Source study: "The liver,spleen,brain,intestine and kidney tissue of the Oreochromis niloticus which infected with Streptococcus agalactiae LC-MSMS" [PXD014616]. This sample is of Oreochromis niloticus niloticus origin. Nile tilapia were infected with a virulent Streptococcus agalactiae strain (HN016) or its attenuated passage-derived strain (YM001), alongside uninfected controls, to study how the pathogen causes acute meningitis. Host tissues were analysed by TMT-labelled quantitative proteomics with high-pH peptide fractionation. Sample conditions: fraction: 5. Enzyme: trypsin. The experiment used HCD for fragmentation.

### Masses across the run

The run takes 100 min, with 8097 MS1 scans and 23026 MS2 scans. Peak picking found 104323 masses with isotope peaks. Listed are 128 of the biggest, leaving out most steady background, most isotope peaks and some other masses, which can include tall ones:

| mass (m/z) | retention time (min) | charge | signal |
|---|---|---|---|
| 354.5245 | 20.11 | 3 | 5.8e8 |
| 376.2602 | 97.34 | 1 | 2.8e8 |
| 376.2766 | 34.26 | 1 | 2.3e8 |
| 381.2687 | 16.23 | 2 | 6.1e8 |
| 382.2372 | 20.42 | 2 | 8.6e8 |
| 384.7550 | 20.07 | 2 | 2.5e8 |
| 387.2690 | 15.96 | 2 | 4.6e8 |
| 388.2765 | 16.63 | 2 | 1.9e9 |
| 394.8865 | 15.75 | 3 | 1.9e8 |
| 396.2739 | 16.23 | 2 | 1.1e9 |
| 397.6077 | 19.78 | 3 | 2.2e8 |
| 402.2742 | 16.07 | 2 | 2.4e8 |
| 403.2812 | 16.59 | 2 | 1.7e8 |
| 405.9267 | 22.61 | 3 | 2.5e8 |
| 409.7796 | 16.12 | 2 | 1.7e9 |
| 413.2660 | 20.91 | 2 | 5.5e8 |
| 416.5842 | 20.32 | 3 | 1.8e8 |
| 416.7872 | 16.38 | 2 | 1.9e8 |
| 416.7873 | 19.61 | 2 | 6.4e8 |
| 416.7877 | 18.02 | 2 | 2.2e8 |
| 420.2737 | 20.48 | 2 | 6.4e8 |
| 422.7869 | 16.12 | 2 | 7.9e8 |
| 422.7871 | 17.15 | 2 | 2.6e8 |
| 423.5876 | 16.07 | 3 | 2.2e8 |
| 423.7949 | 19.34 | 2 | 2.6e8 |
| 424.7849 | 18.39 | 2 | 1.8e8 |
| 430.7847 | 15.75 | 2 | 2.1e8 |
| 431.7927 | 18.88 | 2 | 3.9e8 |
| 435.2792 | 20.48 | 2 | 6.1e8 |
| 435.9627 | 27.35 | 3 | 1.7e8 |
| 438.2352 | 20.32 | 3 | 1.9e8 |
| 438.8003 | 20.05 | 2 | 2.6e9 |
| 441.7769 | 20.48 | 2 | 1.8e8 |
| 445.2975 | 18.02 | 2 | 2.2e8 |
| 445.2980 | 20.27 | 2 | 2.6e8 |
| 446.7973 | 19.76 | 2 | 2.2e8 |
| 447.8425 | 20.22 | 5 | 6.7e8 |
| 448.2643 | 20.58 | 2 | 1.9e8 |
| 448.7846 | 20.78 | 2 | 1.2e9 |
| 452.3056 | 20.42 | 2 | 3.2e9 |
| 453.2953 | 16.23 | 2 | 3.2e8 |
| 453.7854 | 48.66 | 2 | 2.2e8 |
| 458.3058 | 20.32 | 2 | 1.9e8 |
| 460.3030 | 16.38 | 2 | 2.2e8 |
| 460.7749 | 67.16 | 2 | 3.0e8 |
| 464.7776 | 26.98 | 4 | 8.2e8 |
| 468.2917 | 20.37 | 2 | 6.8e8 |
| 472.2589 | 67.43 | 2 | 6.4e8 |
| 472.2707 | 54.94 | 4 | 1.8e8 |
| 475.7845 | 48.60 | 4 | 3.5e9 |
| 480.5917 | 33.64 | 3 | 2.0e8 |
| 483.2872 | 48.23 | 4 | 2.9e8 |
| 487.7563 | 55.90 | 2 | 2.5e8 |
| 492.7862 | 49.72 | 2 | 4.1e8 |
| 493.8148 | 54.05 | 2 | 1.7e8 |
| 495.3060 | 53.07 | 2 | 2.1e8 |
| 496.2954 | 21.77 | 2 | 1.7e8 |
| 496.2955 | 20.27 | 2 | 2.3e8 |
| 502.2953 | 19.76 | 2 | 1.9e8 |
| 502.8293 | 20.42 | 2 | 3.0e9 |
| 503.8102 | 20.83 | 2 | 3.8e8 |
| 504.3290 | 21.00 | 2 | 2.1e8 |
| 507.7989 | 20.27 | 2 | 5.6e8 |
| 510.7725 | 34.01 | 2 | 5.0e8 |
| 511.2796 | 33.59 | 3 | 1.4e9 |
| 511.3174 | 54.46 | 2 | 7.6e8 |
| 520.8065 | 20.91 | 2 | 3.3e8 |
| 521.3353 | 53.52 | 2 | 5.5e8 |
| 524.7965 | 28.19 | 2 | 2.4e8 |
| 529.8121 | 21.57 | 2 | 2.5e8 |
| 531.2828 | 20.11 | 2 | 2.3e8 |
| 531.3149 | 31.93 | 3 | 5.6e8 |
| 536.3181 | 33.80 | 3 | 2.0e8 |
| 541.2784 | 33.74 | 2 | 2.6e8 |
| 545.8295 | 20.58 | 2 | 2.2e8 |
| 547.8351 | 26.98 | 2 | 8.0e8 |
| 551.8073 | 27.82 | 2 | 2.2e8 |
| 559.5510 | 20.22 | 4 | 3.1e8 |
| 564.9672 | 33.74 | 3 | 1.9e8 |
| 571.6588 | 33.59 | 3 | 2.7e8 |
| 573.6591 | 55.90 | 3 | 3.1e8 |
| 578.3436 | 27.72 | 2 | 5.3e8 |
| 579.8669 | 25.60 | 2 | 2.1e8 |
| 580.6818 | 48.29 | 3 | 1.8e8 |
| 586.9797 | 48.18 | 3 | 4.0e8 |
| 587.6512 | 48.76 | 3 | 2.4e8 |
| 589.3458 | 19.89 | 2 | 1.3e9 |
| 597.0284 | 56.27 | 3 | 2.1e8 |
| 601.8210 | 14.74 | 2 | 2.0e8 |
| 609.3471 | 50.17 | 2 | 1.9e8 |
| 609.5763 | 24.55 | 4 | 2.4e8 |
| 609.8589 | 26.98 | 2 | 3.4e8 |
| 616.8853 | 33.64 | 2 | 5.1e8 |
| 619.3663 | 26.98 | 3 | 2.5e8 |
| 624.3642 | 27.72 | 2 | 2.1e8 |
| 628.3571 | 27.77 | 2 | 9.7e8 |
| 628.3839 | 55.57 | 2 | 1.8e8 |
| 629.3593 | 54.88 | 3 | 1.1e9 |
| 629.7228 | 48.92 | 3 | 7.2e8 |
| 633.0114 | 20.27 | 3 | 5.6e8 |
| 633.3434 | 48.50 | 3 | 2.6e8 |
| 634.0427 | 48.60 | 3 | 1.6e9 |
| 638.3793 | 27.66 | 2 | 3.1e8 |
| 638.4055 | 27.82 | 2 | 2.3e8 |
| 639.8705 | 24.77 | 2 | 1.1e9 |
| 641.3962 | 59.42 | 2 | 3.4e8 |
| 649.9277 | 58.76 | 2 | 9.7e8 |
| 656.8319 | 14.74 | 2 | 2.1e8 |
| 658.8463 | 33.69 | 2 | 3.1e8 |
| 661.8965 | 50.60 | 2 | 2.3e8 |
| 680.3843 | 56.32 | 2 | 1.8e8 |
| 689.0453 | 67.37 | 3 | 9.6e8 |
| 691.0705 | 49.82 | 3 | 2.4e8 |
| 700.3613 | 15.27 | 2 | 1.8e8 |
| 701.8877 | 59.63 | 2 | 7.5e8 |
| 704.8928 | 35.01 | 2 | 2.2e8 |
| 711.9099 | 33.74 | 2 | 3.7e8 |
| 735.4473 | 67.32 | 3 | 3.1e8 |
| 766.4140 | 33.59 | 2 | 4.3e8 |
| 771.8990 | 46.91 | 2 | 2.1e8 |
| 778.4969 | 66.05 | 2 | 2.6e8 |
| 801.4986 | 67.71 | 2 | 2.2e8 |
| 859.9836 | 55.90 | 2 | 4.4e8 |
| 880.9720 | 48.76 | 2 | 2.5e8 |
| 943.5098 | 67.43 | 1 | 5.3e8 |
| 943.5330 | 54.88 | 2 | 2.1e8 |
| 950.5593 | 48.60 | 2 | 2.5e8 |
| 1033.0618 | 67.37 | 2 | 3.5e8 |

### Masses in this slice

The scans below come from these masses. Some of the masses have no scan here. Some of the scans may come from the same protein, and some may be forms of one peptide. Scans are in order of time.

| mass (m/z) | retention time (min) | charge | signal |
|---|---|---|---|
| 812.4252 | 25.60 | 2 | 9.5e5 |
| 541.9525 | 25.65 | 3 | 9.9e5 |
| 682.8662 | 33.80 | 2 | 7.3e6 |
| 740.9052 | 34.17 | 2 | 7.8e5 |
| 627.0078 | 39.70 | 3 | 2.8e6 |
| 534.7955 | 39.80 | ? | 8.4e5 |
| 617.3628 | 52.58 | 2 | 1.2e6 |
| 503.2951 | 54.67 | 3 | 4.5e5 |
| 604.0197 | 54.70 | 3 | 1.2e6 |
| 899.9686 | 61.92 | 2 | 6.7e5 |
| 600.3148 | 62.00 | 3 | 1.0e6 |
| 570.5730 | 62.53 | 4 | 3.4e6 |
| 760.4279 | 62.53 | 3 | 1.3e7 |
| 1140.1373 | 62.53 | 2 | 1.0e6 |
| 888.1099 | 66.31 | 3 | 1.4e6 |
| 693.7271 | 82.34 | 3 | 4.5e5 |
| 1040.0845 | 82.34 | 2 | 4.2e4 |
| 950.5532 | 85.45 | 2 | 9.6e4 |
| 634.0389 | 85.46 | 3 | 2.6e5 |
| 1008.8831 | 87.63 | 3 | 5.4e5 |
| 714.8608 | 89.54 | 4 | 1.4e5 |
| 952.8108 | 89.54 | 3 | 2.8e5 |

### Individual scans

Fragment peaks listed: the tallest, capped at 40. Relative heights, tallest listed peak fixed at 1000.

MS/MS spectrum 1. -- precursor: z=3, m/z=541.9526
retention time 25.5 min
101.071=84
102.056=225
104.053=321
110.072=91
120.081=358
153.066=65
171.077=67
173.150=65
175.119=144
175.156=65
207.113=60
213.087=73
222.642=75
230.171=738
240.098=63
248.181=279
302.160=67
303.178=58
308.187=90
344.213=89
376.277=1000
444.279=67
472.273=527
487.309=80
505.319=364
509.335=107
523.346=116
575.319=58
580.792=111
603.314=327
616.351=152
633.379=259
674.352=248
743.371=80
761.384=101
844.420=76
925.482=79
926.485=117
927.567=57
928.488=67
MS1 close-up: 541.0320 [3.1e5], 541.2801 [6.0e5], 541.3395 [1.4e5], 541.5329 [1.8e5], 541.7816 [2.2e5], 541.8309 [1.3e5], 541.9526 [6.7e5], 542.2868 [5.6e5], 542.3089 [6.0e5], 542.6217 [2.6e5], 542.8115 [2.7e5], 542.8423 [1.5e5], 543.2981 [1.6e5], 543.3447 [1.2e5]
Putative peptide: [TMT6plex]-NQMASTEQEK[TMT6plex]
Confidence: 99%
Next best: none
From: a variant or close relative of Calcium-transporting ATPase (atp2a2b, A0A669BT41)
Peak labels:
376.28: y1+
230.17: tag ion
472.27: b2+
505.32: y2+
603.31: b3+
104.05: immonium M
633.38: y3+
674.35: b4+
102.06: immonium E
616.35: y3-NH3+
761.38: b5+
308.19: y3-H2O++
344.21: b1+
101.07: immonium Q
487.31: y2-H2O+
743.37: b5-H2O+
844.42: b6-H2O+
444.28: a2+
575.32: a3+

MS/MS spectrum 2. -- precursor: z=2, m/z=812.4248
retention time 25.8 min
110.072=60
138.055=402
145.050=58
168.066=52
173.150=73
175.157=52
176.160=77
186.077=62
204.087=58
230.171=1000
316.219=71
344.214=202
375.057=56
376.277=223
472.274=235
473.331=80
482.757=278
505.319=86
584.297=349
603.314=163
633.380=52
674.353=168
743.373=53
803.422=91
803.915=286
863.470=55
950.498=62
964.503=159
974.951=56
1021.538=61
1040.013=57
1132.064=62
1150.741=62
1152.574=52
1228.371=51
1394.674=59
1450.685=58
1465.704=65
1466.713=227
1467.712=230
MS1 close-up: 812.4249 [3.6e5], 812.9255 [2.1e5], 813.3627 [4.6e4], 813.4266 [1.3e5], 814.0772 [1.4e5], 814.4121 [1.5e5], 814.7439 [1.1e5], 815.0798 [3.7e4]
The same neutral mass as scan 1, at another charge and at about the same time. The peaks in common include scan 1's b1+, b2+, b3+, b4+, y1+, y2+ and y3+.
Putative peptide: [TMT6plex]-NQMASTEQEK[TMT6plex]
Confidence: 99%
Next best: none
From: a variant or close relative of Calcium-transporting ATPase (atp2a2b, A0A669BT41)
Peak labels:
230.17: tag ion
803.92: p-NH3++
472.27: b2+
376.28: y1+
344.21: b1+
674.35: b4+
603.31: b3+
803.42: p-H2O++
505.32: y2+
316.22: a1+
950.50: y6+
1021.54: y7+
863.47: y5+
743.37: b5-H2O+
1152.57: y8+
633.38: y3+

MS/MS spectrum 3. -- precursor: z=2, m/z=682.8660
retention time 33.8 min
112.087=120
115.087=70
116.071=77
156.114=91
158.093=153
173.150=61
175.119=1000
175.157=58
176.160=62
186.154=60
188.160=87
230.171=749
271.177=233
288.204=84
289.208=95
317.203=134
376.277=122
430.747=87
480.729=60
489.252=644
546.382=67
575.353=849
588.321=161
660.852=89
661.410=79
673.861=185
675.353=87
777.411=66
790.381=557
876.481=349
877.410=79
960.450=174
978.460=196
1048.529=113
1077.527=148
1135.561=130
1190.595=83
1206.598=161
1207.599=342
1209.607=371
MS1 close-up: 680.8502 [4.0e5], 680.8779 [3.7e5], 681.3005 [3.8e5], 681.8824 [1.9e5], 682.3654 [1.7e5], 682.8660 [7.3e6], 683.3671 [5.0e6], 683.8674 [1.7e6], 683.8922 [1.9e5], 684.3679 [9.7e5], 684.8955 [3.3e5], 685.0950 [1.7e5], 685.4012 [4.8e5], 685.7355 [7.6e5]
Putative peptide: [TMT6plex]-SGDVSDSTVLR
Confidence: 99%
Next best: none
From: Fas (TNFRSF6) associated factor 1 (FAF1, A0A669C002)
Peak labels:
175.12: y1+
575.35: y5+
230.17: tag ion
489.25: b3+
790.38: b6+
876.48: y8+
271.18: y2-NH3+
978.46: b8+
673.86: p-H2O++
960.45: b8-H2O+
588.32: b4+
158.09: y1-NH3+
1077.53: b9+
317.20: b1+
112.09: immonium R-NH3
1048.53: y10+
289.21: a1+
675.35: b5+
288.20: y2+
877.41: b7+
777.41: y7+

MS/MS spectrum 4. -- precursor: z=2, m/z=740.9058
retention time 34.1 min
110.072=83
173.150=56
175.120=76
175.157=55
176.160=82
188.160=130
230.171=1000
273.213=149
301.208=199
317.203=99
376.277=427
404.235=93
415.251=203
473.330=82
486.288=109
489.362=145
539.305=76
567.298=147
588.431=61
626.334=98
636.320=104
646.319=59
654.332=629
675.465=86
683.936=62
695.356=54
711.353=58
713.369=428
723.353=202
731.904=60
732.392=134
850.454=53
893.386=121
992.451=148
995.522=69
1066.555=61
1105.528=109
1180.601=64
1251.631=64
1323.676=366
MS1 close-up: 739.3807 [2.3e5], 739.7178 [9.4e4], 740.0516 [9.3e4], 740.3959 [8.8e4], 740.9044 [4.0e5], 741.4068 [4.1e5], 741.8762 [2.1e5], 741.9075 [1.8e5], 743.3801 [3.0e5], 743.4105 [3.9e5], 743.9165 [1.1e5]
Putative peptide: [TMT6plex]-ANAC[Carbamidomethyl]C[Carbamidomethyl]SVIK[TMT6plex]
Confidence: 99%
Next best: none
From: a variant or close relative of Calcium-transporting ATPase (atp2a2b, A0A669BT41)
Peak labels:
230.17: tag ion
376.28: y1+
415.25: b2+
301.21: b1+
273.21: a1+
992.45: b7+
489.36: y2+
732.39: p-NH3++
893.39: b6+
1105.53: b8+
486.29: b3+
675.47: y4+
995.52: y6+
1180.60: y8+
588.43: y3+
1066.56: y7+
731.90: p-H2O++
646.32: b4+

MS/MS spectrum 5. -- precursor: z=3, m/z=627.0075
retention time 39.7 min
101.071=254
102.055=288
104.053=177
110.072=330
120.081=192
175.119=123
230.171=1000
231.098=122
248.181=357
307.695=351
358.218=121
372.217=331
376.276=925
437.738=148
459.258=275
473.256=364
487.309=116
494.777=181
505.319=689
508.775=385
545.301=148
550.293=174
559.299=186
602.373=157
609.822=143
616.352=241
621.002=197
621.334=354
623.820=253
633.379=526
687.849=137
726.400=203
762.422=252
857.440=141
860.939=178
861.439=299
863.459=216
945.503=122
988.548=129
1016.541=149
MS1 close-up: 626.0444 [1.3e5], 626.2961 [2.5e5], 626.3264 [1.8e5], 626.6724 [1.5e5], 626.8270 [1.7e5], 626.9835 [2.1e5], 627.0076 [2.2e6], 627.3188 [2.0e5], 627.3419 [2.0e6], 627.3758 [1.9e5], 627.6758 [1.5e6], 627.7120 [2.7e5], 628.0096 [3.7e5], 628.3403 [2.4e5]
Putative peptide: [TMT6plex]-IRDEMAATEQEK[TMT6plex]
Confidence: 99%
Next best: none
From: a variant or close relative of Calcium-transporting ATPase (atp2a2b, A0A669BT41)
Peak labels:
230.17: tag ion
376.28: y1+
505.32: y2+
633.38: y3+
508.78: b7++
473.26: b6++
621.33: p-NH3+++
307.70: b3++
372.22: b4++
102.06: immonium E
101.07: immonium Q
623.82: b9++
762.42: y4+
616.35: y3-NH3+
726.40: b4-NH3+
621.00: p-H2O+++
559.30: b8++
104.05: immonium M
550.29: b8-H2O++
1016.54: b7+
437.74: b5++
857.44: b5-NH3+
687.85: b10++
988.55: a7+
231.10: int(TE)
945.50: b6+
487.31: y2-H2O+

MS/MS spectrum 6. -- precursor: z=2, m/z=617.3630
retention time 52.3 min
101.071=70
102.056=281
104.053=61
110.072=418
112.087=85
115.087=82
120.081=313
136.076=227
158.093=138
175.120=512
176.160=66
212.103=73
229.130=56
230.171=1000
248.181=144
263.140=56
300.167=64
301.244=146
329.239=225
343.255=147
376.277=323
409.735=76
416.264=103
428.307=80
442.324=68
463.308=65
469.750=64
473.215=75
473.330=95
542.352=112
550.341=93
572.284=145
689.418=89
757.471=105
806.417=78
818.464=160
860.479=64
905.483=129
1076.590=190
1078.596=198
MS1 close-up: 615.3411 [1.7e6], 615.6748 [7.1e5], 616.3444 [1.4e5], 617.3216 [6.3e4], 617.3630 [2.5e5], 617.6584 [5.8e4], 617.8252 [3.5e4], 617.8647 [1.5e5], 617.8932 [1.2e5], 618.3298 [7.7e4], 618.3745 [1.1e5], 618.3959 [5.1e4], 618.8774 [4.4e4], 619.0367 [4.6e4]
Putative peptide: [TMT6plex]-VVNFEVAAR
Confidence: 99%
Next best: none
From: Copine-3 (CPNE3, I3J6R3)
Peak labels:
230.17: tag ion
175.12: y1+
120.08: immonium F
102.06: immonium E
329.24: b1+
818.46: b5+
301.24: a1+
158.09: y1-NH3+
905.48: y8+
542.35: b3+
416.26: y4+
689.42: b4+
112.09: immonium R-NH3
428.31: b2+
806.42: y7+
300.17: y3-NH3+
229.13: y2-NH3+

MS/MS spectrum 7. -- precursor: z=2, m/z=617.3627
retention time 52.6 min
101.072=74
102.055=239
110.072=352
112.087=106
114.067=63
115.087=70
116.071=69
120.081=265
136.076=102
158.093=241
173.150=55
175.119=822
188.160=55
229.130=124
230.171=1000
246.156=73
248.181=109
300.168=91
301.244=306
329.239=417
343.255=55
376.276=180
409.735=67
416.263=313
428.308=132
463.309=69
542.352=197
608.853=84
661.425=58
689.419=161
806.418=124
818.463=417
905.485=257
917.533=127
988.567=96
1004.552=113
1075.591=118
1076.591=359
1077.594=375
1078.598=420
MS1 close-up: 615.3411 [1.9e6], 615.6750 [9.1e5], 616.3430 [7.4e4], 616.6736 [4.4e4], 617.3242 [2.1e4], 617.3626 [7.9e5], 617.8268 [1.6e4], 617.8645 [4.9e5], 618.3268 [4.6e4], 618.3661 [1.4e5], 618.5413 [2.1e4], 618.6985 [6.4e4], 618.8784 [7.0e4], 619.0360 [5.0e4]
The same precursor as scan 6 and at about the same time. The peaks in common include that scan's b2+, b3+, b4+, b5+, y1+, y4+, y7+ and y8+.
Putative peptide: [TMT6plex]-VVNFEVAAR
Confidence: 99%
Next best: none
From: Copine-3 (CPNE3, I3J6R3)
Peak labels:
230.17: tag ion
175.12: y1+
329.24: b1+
818.46: b5+
416.26: y4+
301.24: a1+
120.08: immonium F
905.49: y8+
158.09: y1-NH3+
102.06: immonium E
542.35: b3+
689.42: b4+
428.31: b2+
917.53: b6+
806.42: y7+
229.13: y2-NH3+
112.09: immonium R-NH3
988.57: b7+
300.17: y3-NH3+
608.85: p-NH3++
246.16: y2+
661.43: a4+

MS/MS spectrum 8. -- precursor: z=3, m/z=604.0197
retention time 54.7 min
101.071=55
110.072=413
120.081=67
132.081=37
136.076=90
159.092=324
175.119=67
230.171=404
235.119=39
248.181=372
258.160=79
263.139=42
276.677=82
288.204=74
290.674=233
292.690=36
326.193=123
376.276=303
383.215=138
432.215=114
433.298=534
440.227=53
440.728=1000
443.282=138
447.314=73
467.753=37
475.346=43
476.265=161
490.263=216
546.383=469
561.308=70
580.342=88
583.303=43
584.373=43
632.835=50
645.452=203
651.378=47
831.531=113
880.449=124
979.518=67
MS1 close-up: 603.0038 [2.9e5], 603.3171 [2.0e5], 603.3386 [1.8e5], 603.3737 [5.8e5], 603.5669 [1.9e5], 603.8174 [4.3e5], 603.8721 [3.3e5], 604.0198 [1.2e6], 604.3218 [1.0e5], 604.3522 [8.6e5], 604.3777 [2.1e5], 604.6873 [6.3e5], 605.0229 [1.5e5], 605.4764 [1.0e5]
Putative peptide: [TMT6plex]-VNHANDVWVLGK[TMT6plex]
Confidence: 99%
Next best: none
From: Purine nucleoside phosphorylase LACC1 (LACC1, I3KGV1)
Peak labels:
440.73: b6++
433.30: y2+
546.38: y3+
110.07: immonium H
230.17: tag ion
159.09: immonium W
376.28: y1+
290.67: b3++
490.26: b7++
645.45: y4+
443.28: b2+
383.22: b5++
880.45: b6+
326.19: b4++
432.22: b6-NH3++
831.53: y5+
580.34: b3+
979.52: b7+
632.84: b9++
651.38: b4+
583.30: b8++

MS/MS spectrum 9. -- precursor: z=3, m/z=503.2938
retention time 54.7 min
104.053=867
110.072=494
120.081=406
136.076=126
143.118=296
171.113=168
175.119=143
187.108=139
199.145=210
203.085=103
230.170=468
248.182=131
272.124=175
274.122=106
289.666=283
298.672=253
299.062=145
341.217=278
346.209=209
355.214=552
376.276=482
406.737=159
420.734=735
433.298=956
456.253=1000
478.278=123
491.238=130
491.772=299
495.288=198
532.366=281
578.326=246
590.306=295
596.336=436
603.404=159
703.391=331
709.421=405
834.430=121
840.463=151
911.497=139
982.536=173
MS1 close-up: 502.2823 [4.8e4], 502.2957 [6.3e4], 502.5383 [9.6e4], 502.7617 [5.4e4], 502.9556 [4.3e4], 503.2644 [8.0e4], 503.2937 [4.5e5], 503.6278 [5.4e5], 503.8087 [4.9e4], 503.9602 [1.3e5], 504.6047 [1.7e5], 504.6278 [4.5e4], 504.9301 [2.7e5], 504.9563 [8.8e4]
Putative peptide: unidentified

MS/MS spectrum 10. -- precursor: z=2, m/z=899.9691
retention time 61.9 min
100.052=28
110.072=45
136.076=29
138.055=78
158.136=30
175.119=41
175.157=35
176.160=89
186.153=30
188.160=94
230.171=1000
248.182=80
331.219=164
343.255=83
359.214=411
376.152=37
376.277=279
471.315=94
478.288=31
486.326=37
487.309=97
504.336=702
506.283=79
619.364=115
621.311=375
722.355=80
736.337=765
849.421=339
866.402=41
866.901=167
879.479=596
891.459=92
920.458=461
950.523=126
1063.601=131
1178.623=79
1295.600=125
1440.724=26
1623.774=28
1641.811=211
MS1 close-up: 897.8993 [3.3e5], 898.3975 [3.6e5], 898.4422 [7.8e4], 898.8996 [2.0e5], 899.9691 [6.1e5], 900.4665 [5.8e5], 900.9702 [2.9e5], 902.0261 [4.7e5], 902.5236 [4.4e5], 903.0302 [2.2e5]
Putative peptide: [TMT6plex]-EFDDLAPYDQK[TMT6plex]
Confidence: 99%
Next best: none
From: a variant or close relative of Calcium-transporting ATPase (atp2a2b, A0A669BT41)
Peak labels:
230.17: tag ion
736.34: b4+
504.34: y2+
879.48: y5+
920.46: b6+
359.21: b1+
621.31: b3+
849.42: b5+
376.28: y1+
331.22: a1+
1063.60: y7+
950.52: y6+
1295.60: b9+
619.36: y3+
487.31: y2-NH3+
891.46: p-NH3++
1178.62: y8+
506.28: b2+
376.15: int(PYD)
486.33: y2-H2O+
478.29: a2+
136.08: immonium Y
1440.72: y10+

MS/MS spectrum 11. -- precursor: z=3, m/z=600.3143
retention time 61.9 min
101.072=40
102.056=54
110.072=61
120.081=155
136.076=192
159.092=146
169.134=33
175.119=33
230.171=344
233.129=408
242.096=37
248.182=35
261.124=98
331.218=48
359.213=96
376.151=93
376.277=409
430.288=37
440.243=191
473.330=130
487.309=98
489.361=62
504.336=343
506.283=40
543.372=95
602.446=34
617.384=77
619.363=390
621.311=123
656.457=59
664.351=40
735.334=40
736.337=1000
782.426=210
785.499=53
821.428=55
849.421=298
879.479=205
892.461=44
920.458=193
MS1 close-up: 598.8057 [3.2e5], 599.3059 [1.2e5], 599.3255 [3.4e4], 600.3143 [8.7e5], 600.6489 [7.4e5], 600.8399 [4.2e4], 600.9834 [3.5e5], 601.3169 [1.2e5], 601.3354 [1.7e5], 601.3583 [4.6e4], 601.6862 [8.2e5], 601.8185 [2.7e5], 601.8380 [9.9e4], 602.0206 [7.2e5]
The same neutral mass as scan 10, in a different charge state and at about the same time. The peaks in common include that scan's b3+, b4+, b5+, b6+, y1+, y2+, y3+ and y5+.
Putative peptide: [TMT6plex]-EFDDLAPYDQK[TMT6plex]
Confidence: 99%
Next best: none
From: a variant or close relative of Calcium-transporting ATPase (atp2a2b, A0A669BT41)
Peak labels:
736.34: b4+
376.28: y1+
233.13: int(PY-CO)
619.36: y3+
230.17: tag ion
504.34: y2+
849.42: b5+
782.43: y4+
879.48: y5+
920.46: b6+
136.08: immonium Y
440.24: y5++
120.08: immonium F
621.31: b3+
261.12: int(PY)
487.31: y2-NH3+
359.21: b1+
376.15: int(PYD)
821.43: a5+
102.06: immonium E
331.22: a1+
892.46: a6+
101.07: immonium Q
506.28: b2+

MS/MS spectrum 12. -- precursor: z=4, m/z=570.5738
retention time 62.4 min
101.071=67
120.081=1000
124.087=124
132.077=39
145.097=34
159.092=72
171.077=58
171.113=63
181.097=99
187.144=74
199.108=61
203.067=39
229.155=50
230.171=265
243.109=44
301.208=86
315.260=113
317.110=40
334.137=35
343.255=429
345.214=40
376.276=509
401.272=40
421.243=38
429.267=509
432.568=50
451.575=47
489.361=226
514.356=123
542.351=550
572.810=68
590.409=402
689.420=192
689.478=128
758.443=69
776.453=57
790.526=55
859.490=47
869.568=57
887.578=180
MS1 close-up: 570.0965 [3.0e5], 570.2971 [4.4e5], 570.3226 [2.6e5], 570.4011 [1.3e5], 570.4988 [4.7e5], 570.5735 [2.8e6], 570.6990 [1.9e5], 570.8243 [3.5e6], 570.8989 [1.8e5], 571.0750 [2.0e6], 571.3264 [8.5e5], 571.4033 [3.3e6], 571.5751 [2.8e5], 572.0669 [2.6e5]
Putative peptide: [TMT6plex]-AQIFSTASDNQPTVTIK[TMT6plex]
Confidence: 99%
Next best: none
From: Endoplasmic reticulum chaperone BIP (HSPA5, A0A669F4T0)
Peak labels:
120.08: immonium F
542.35: b3+
429.27: b2+
376.28: y1+
590.41: y3+
230.17: tag ion
489.36: y2+
689.42: b4+
887.58: y6+
689.48: y4+
514.36: a3+
181.10: int(PT-H2O)
301.21: b1+
758.44: b5-H2O+
101.07: immonium Q
171.11: int(PT-CO)
199.11: int(PT)
869.57: y6-H2O+
776.45: b5+
790.53: y5+
859.49: b6-H2O+
243.11: int(NQ)
317.11: int(SDN)
401.27: a2+
203.07: int(SD)

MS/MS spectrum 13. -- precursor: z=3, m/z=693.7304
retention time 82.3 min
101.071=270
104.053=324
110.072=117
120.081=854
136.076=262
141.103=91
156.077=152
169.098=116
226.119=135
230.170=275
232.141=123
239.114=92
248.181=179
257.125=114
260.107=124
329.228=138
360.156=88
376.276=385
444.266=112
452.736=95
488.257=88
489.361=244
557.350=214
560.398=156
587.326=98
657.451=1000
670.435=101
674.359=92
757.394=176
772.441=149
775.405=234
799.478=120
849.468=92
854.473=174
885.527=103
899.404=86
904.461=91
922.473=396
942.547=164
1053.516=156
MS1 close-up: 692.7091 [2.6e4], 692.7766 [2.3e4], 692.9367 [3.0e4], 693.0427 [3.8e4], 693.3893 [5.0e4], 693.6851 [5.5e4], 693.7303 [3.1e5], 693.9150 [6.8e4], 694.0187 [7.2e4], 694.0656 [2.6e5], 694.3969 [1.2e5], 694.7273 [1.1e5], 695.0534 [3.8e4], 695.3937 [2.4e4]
Putative peptide: [TMT6plex]-EEVSTFMQQLPALK[TMT6plex]
Confidence: 90%
Next best: none
From: Purine nucleoside phosphorylase LACC1 (LACC1, I3KGV1)
Peak labels:
657.45: y4+
120.08: immonium F
922.47: b6+
376.28: y1+
104.05: immonium M
230.17: tag ion
101.07: immonium Q
489.36: y2+
775.41: b5+
757.39: b5-H2O+
1053.52: b7+
560.40: y3+
329.23: y4++
260.11: int(MQ)
169.10: int(PA)
257.13: int(QQ)
587.33: b3+
674.36: b4+
141.10: int(PA-CO)
904.46: b6-H2O+
488.26: b2+

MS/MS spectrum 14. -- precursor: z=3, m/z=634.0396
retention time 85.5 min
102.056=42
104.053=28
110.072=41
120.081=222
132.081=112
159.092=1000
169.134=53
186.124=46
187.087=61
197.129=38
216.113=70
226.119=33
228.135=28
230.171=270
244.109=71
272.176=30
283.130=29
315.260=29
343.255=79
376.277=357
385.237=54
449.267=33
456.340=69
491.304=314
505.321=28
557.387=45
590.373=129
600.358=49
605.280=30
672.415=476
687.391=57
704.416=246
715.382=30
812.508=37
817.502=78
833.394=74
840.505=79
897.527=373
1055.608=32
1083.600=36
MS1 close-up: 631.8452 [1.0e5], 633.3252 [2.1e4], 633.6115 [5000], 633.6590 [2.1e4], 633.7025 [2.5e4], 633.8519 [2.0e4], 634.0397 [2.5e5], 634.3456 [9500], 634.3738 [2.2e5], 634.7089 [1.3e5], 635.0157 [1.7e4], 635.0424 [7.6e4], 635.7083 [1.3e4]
Putative peptide: [TMT6plex]-ILTDPAGWLNVDK[TMT6plex]
Confidence: 99%
Next best: none
From: Cadherin-1 (cdh1, A0A669DM41)
Peak labels:
159.09: immonium W
672.42: b4+
897.53: b7+
376.28: y1+
491.30: y2+
230.17: tag ion
704.42: y4+
590.37: y3+
343.26: b1+
840.51: b6+
817.50: y5+
244.11: int(GW)
216.11: int(GW-CO)
456.34: b2+
687.39: y4-NH3+
557.39: b3+
812.51: a6+
1083.60: b8+
226.12: int(PAG)
1055.61: a8+
315.26: a1+
228.14: int(LN)

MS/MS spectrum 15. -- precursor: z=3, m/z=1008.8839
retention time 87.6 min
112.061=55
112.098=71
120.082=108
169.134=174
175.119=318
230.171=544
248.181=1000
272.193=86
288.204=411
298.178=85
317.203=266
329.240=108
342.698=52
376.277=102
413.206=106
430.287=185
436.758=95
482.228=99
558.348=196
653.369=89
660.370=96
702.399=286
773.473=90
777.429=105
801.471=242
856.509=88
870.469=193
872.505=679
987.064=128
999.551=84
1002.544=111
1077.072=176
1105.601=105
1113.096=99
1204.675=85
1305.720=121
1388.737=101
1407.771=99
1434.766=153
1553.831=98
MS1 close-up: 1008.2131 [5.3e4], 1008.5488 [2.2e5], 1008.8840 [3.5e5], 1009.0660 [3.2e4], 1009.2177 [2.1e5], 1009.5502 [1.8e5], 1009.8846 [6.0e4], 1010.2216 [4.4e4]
Putative peptide: [TMT6plex]-LSLEQ[Deamidated]ALPPEPDEESGEQISK[TMT6plex]LR
Confidence: 55%
Next best: none
From: Fas (TNFRSF6) associated factor 1 (FAF1, A0A669C002), if the peptide is right
Peak labels:
872.51: b6+
230.17: tag ion
288.20: y2+
175.12: y1+
430.29: b2+
1077.07: y17++
1388.74: b11-NH3+

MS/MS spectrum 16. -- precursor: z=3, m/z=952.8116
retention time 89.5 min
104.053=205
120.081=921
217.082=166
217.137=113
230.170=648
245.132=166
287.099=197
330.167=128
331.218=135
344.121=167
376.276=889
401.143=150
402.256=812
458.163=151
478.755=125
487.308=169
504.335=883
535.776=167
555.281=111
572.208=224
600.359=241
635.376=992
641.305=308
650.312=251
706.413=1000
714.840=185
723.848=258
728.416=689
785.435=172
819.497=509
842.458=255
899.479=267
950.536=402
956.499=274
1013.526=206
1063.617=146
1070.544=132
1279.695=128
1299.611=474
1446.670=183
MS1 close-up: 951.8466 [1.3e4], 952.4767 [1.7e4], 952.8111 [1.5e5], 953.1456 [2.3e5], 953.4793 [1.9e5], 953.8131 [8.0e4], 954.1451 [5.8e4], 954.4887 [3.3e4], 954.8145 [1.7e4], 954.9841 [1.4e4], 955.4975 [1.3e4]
Putative peptide: [TMT6plex]-TAPTQGGGGGGGGDFMSELMLAMQK[TMT6plex]
Confidence: 99%
Next best: none
From: Amyloid beta A4 precursor protein-binding family B member 1-interacting protein (APBB1IP, I3JGU0)
Peak labels:
706.41: y4+
635.38: y3+
120.08: immonium F
376.28: y1+
504.34: y2+
402.26: b2+
728.42: b5+
230.17: tag ion
819.50: y5+
1299.61: b14+
950.54: y6+
956.50: b9+
899.48: b8+
842.46: b7+
600.36: b4+
1013.53: b10+
104.05: immonium M
287.10: int(GGGD)
1446.67: b15+
785.44: b6+
487.31: y2-NH3+
245.13: int(LM)
217.08: int(SE)
1063.62: y7+
331.22: b1+
1070.54: b11+
330.17: int(SEL)
1279.70: y9+
217.14: int(LM-CO)

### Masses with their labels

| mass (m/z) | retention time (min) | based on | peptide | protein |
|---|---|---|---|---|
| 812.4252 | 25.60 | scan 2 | [TMT6plex]-NQMASTEQEK[TMT6plex] | a variant or close relative of atp2a2b |
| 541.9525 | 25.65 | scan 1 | [TMT6plex]-NQMASTEQEK[TMT6plex] | a variant or close relative of atp2a2b |
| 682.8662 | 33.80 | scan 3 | [TMT6plex]-SGDVSDSTVLR | FAF1 |
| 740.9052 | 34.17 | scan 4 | [TMT6plex]-ANAC[Carbamidomethyl]C[Carbamidomethyl]SVIK[TMT6plex] | a variant or close relative of atp2a2b |
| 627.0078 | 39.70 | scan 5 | [TMT6plex]-IRDEMAATEQEK[TMT6plex] | a variant or close relative of atp2a2b |
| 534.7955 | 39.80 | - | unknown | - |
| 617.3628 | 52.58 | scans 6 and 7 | [TMT6plex]-VVNFEVAAR | CPNE3 |
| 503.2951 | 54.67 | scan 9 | unknown | - |
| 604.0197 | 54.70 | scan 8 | [TMT6plex]-VNHANDVWVLGK[TMT6plex] | LACC1 |
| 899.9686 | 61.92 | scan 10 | [TMT6plex]-EFDDLAPYDQK[TMT6plex] | a variant or close relative of atp2a2b |
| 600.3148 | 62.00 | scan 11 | [TMT6plex]-EFDDLAPYDQK[TMT6plex] | a variant or close relative of atp2a2b |
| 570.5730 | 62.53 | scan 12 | [TMT6plex]-AQIFSTASDNQPTVTIK[TMT6plex] | HSPA5 |
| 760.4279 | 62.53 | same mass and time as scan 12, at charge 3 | [TMT6plex]-AQIFSTASDNQPTVTIK[TMT6plex] | HSPA5 |
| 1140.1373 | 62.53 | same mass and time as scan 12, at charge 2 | [TMT6plex]-AQIFSTASDNQPTVTIK[TMT6plex] | HSPA5 |
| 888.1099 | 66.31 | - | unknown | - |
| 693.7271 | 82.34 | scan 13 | [TMT6plex]-EEVSTFMQQLPALK[TMT6plex] | LACC1 |
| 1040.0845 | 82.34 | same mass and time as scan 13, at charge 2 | [TMT6plex]-EEVSTFMQQLPALK[TMT6plex] | LACC1 |
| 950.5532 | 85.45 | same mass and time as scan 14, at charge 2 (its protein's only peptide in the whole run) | [TMT6plex]-ILTDPAGWLNVDK[TMT6plex] | cdh1 (rests on one peptide) |
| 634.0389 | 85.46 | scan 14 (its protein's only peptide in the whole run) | [TMT6plex]-ILTDPAGWLNVDK[TMT6plex] | cdh1 (rests on one peptide) |
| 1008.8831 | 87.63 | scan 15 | [TMT6plex]-LSLEQ[Deamidated]ALPPEPDEESGEQISK[TMT6plex]LR (uncertain) | FAF1, if the peptide is right |
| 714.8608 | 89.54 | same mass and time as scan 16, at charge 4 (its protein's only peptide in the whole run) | [TMT6plex]-TAPTQGGGGGGGGDFMSELMLAMQK[TMT6plex] | APBB1IP (rests on one peptide) |
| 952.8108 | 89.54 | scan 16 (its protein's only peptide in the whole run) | [TMT6plex]-TAPTQGGGGGGGGDFMSELMLAMQK[TMT6plex] | APBB1IP (rests on one peptide) |

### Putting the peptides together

- Scans 1, 2, 4, 5, 10 and 11: 4 peptides of Calcium-transporting ATPase (atp2a2b, A0A669BT41) or of its close relatives.
- Scans 8 and 13: 2 peptides of Purine nucleoside phosphorylase LACC1 (LACC1, I3KGV1). These scans cover residues 139-152 and 225-236 of its 414 residues.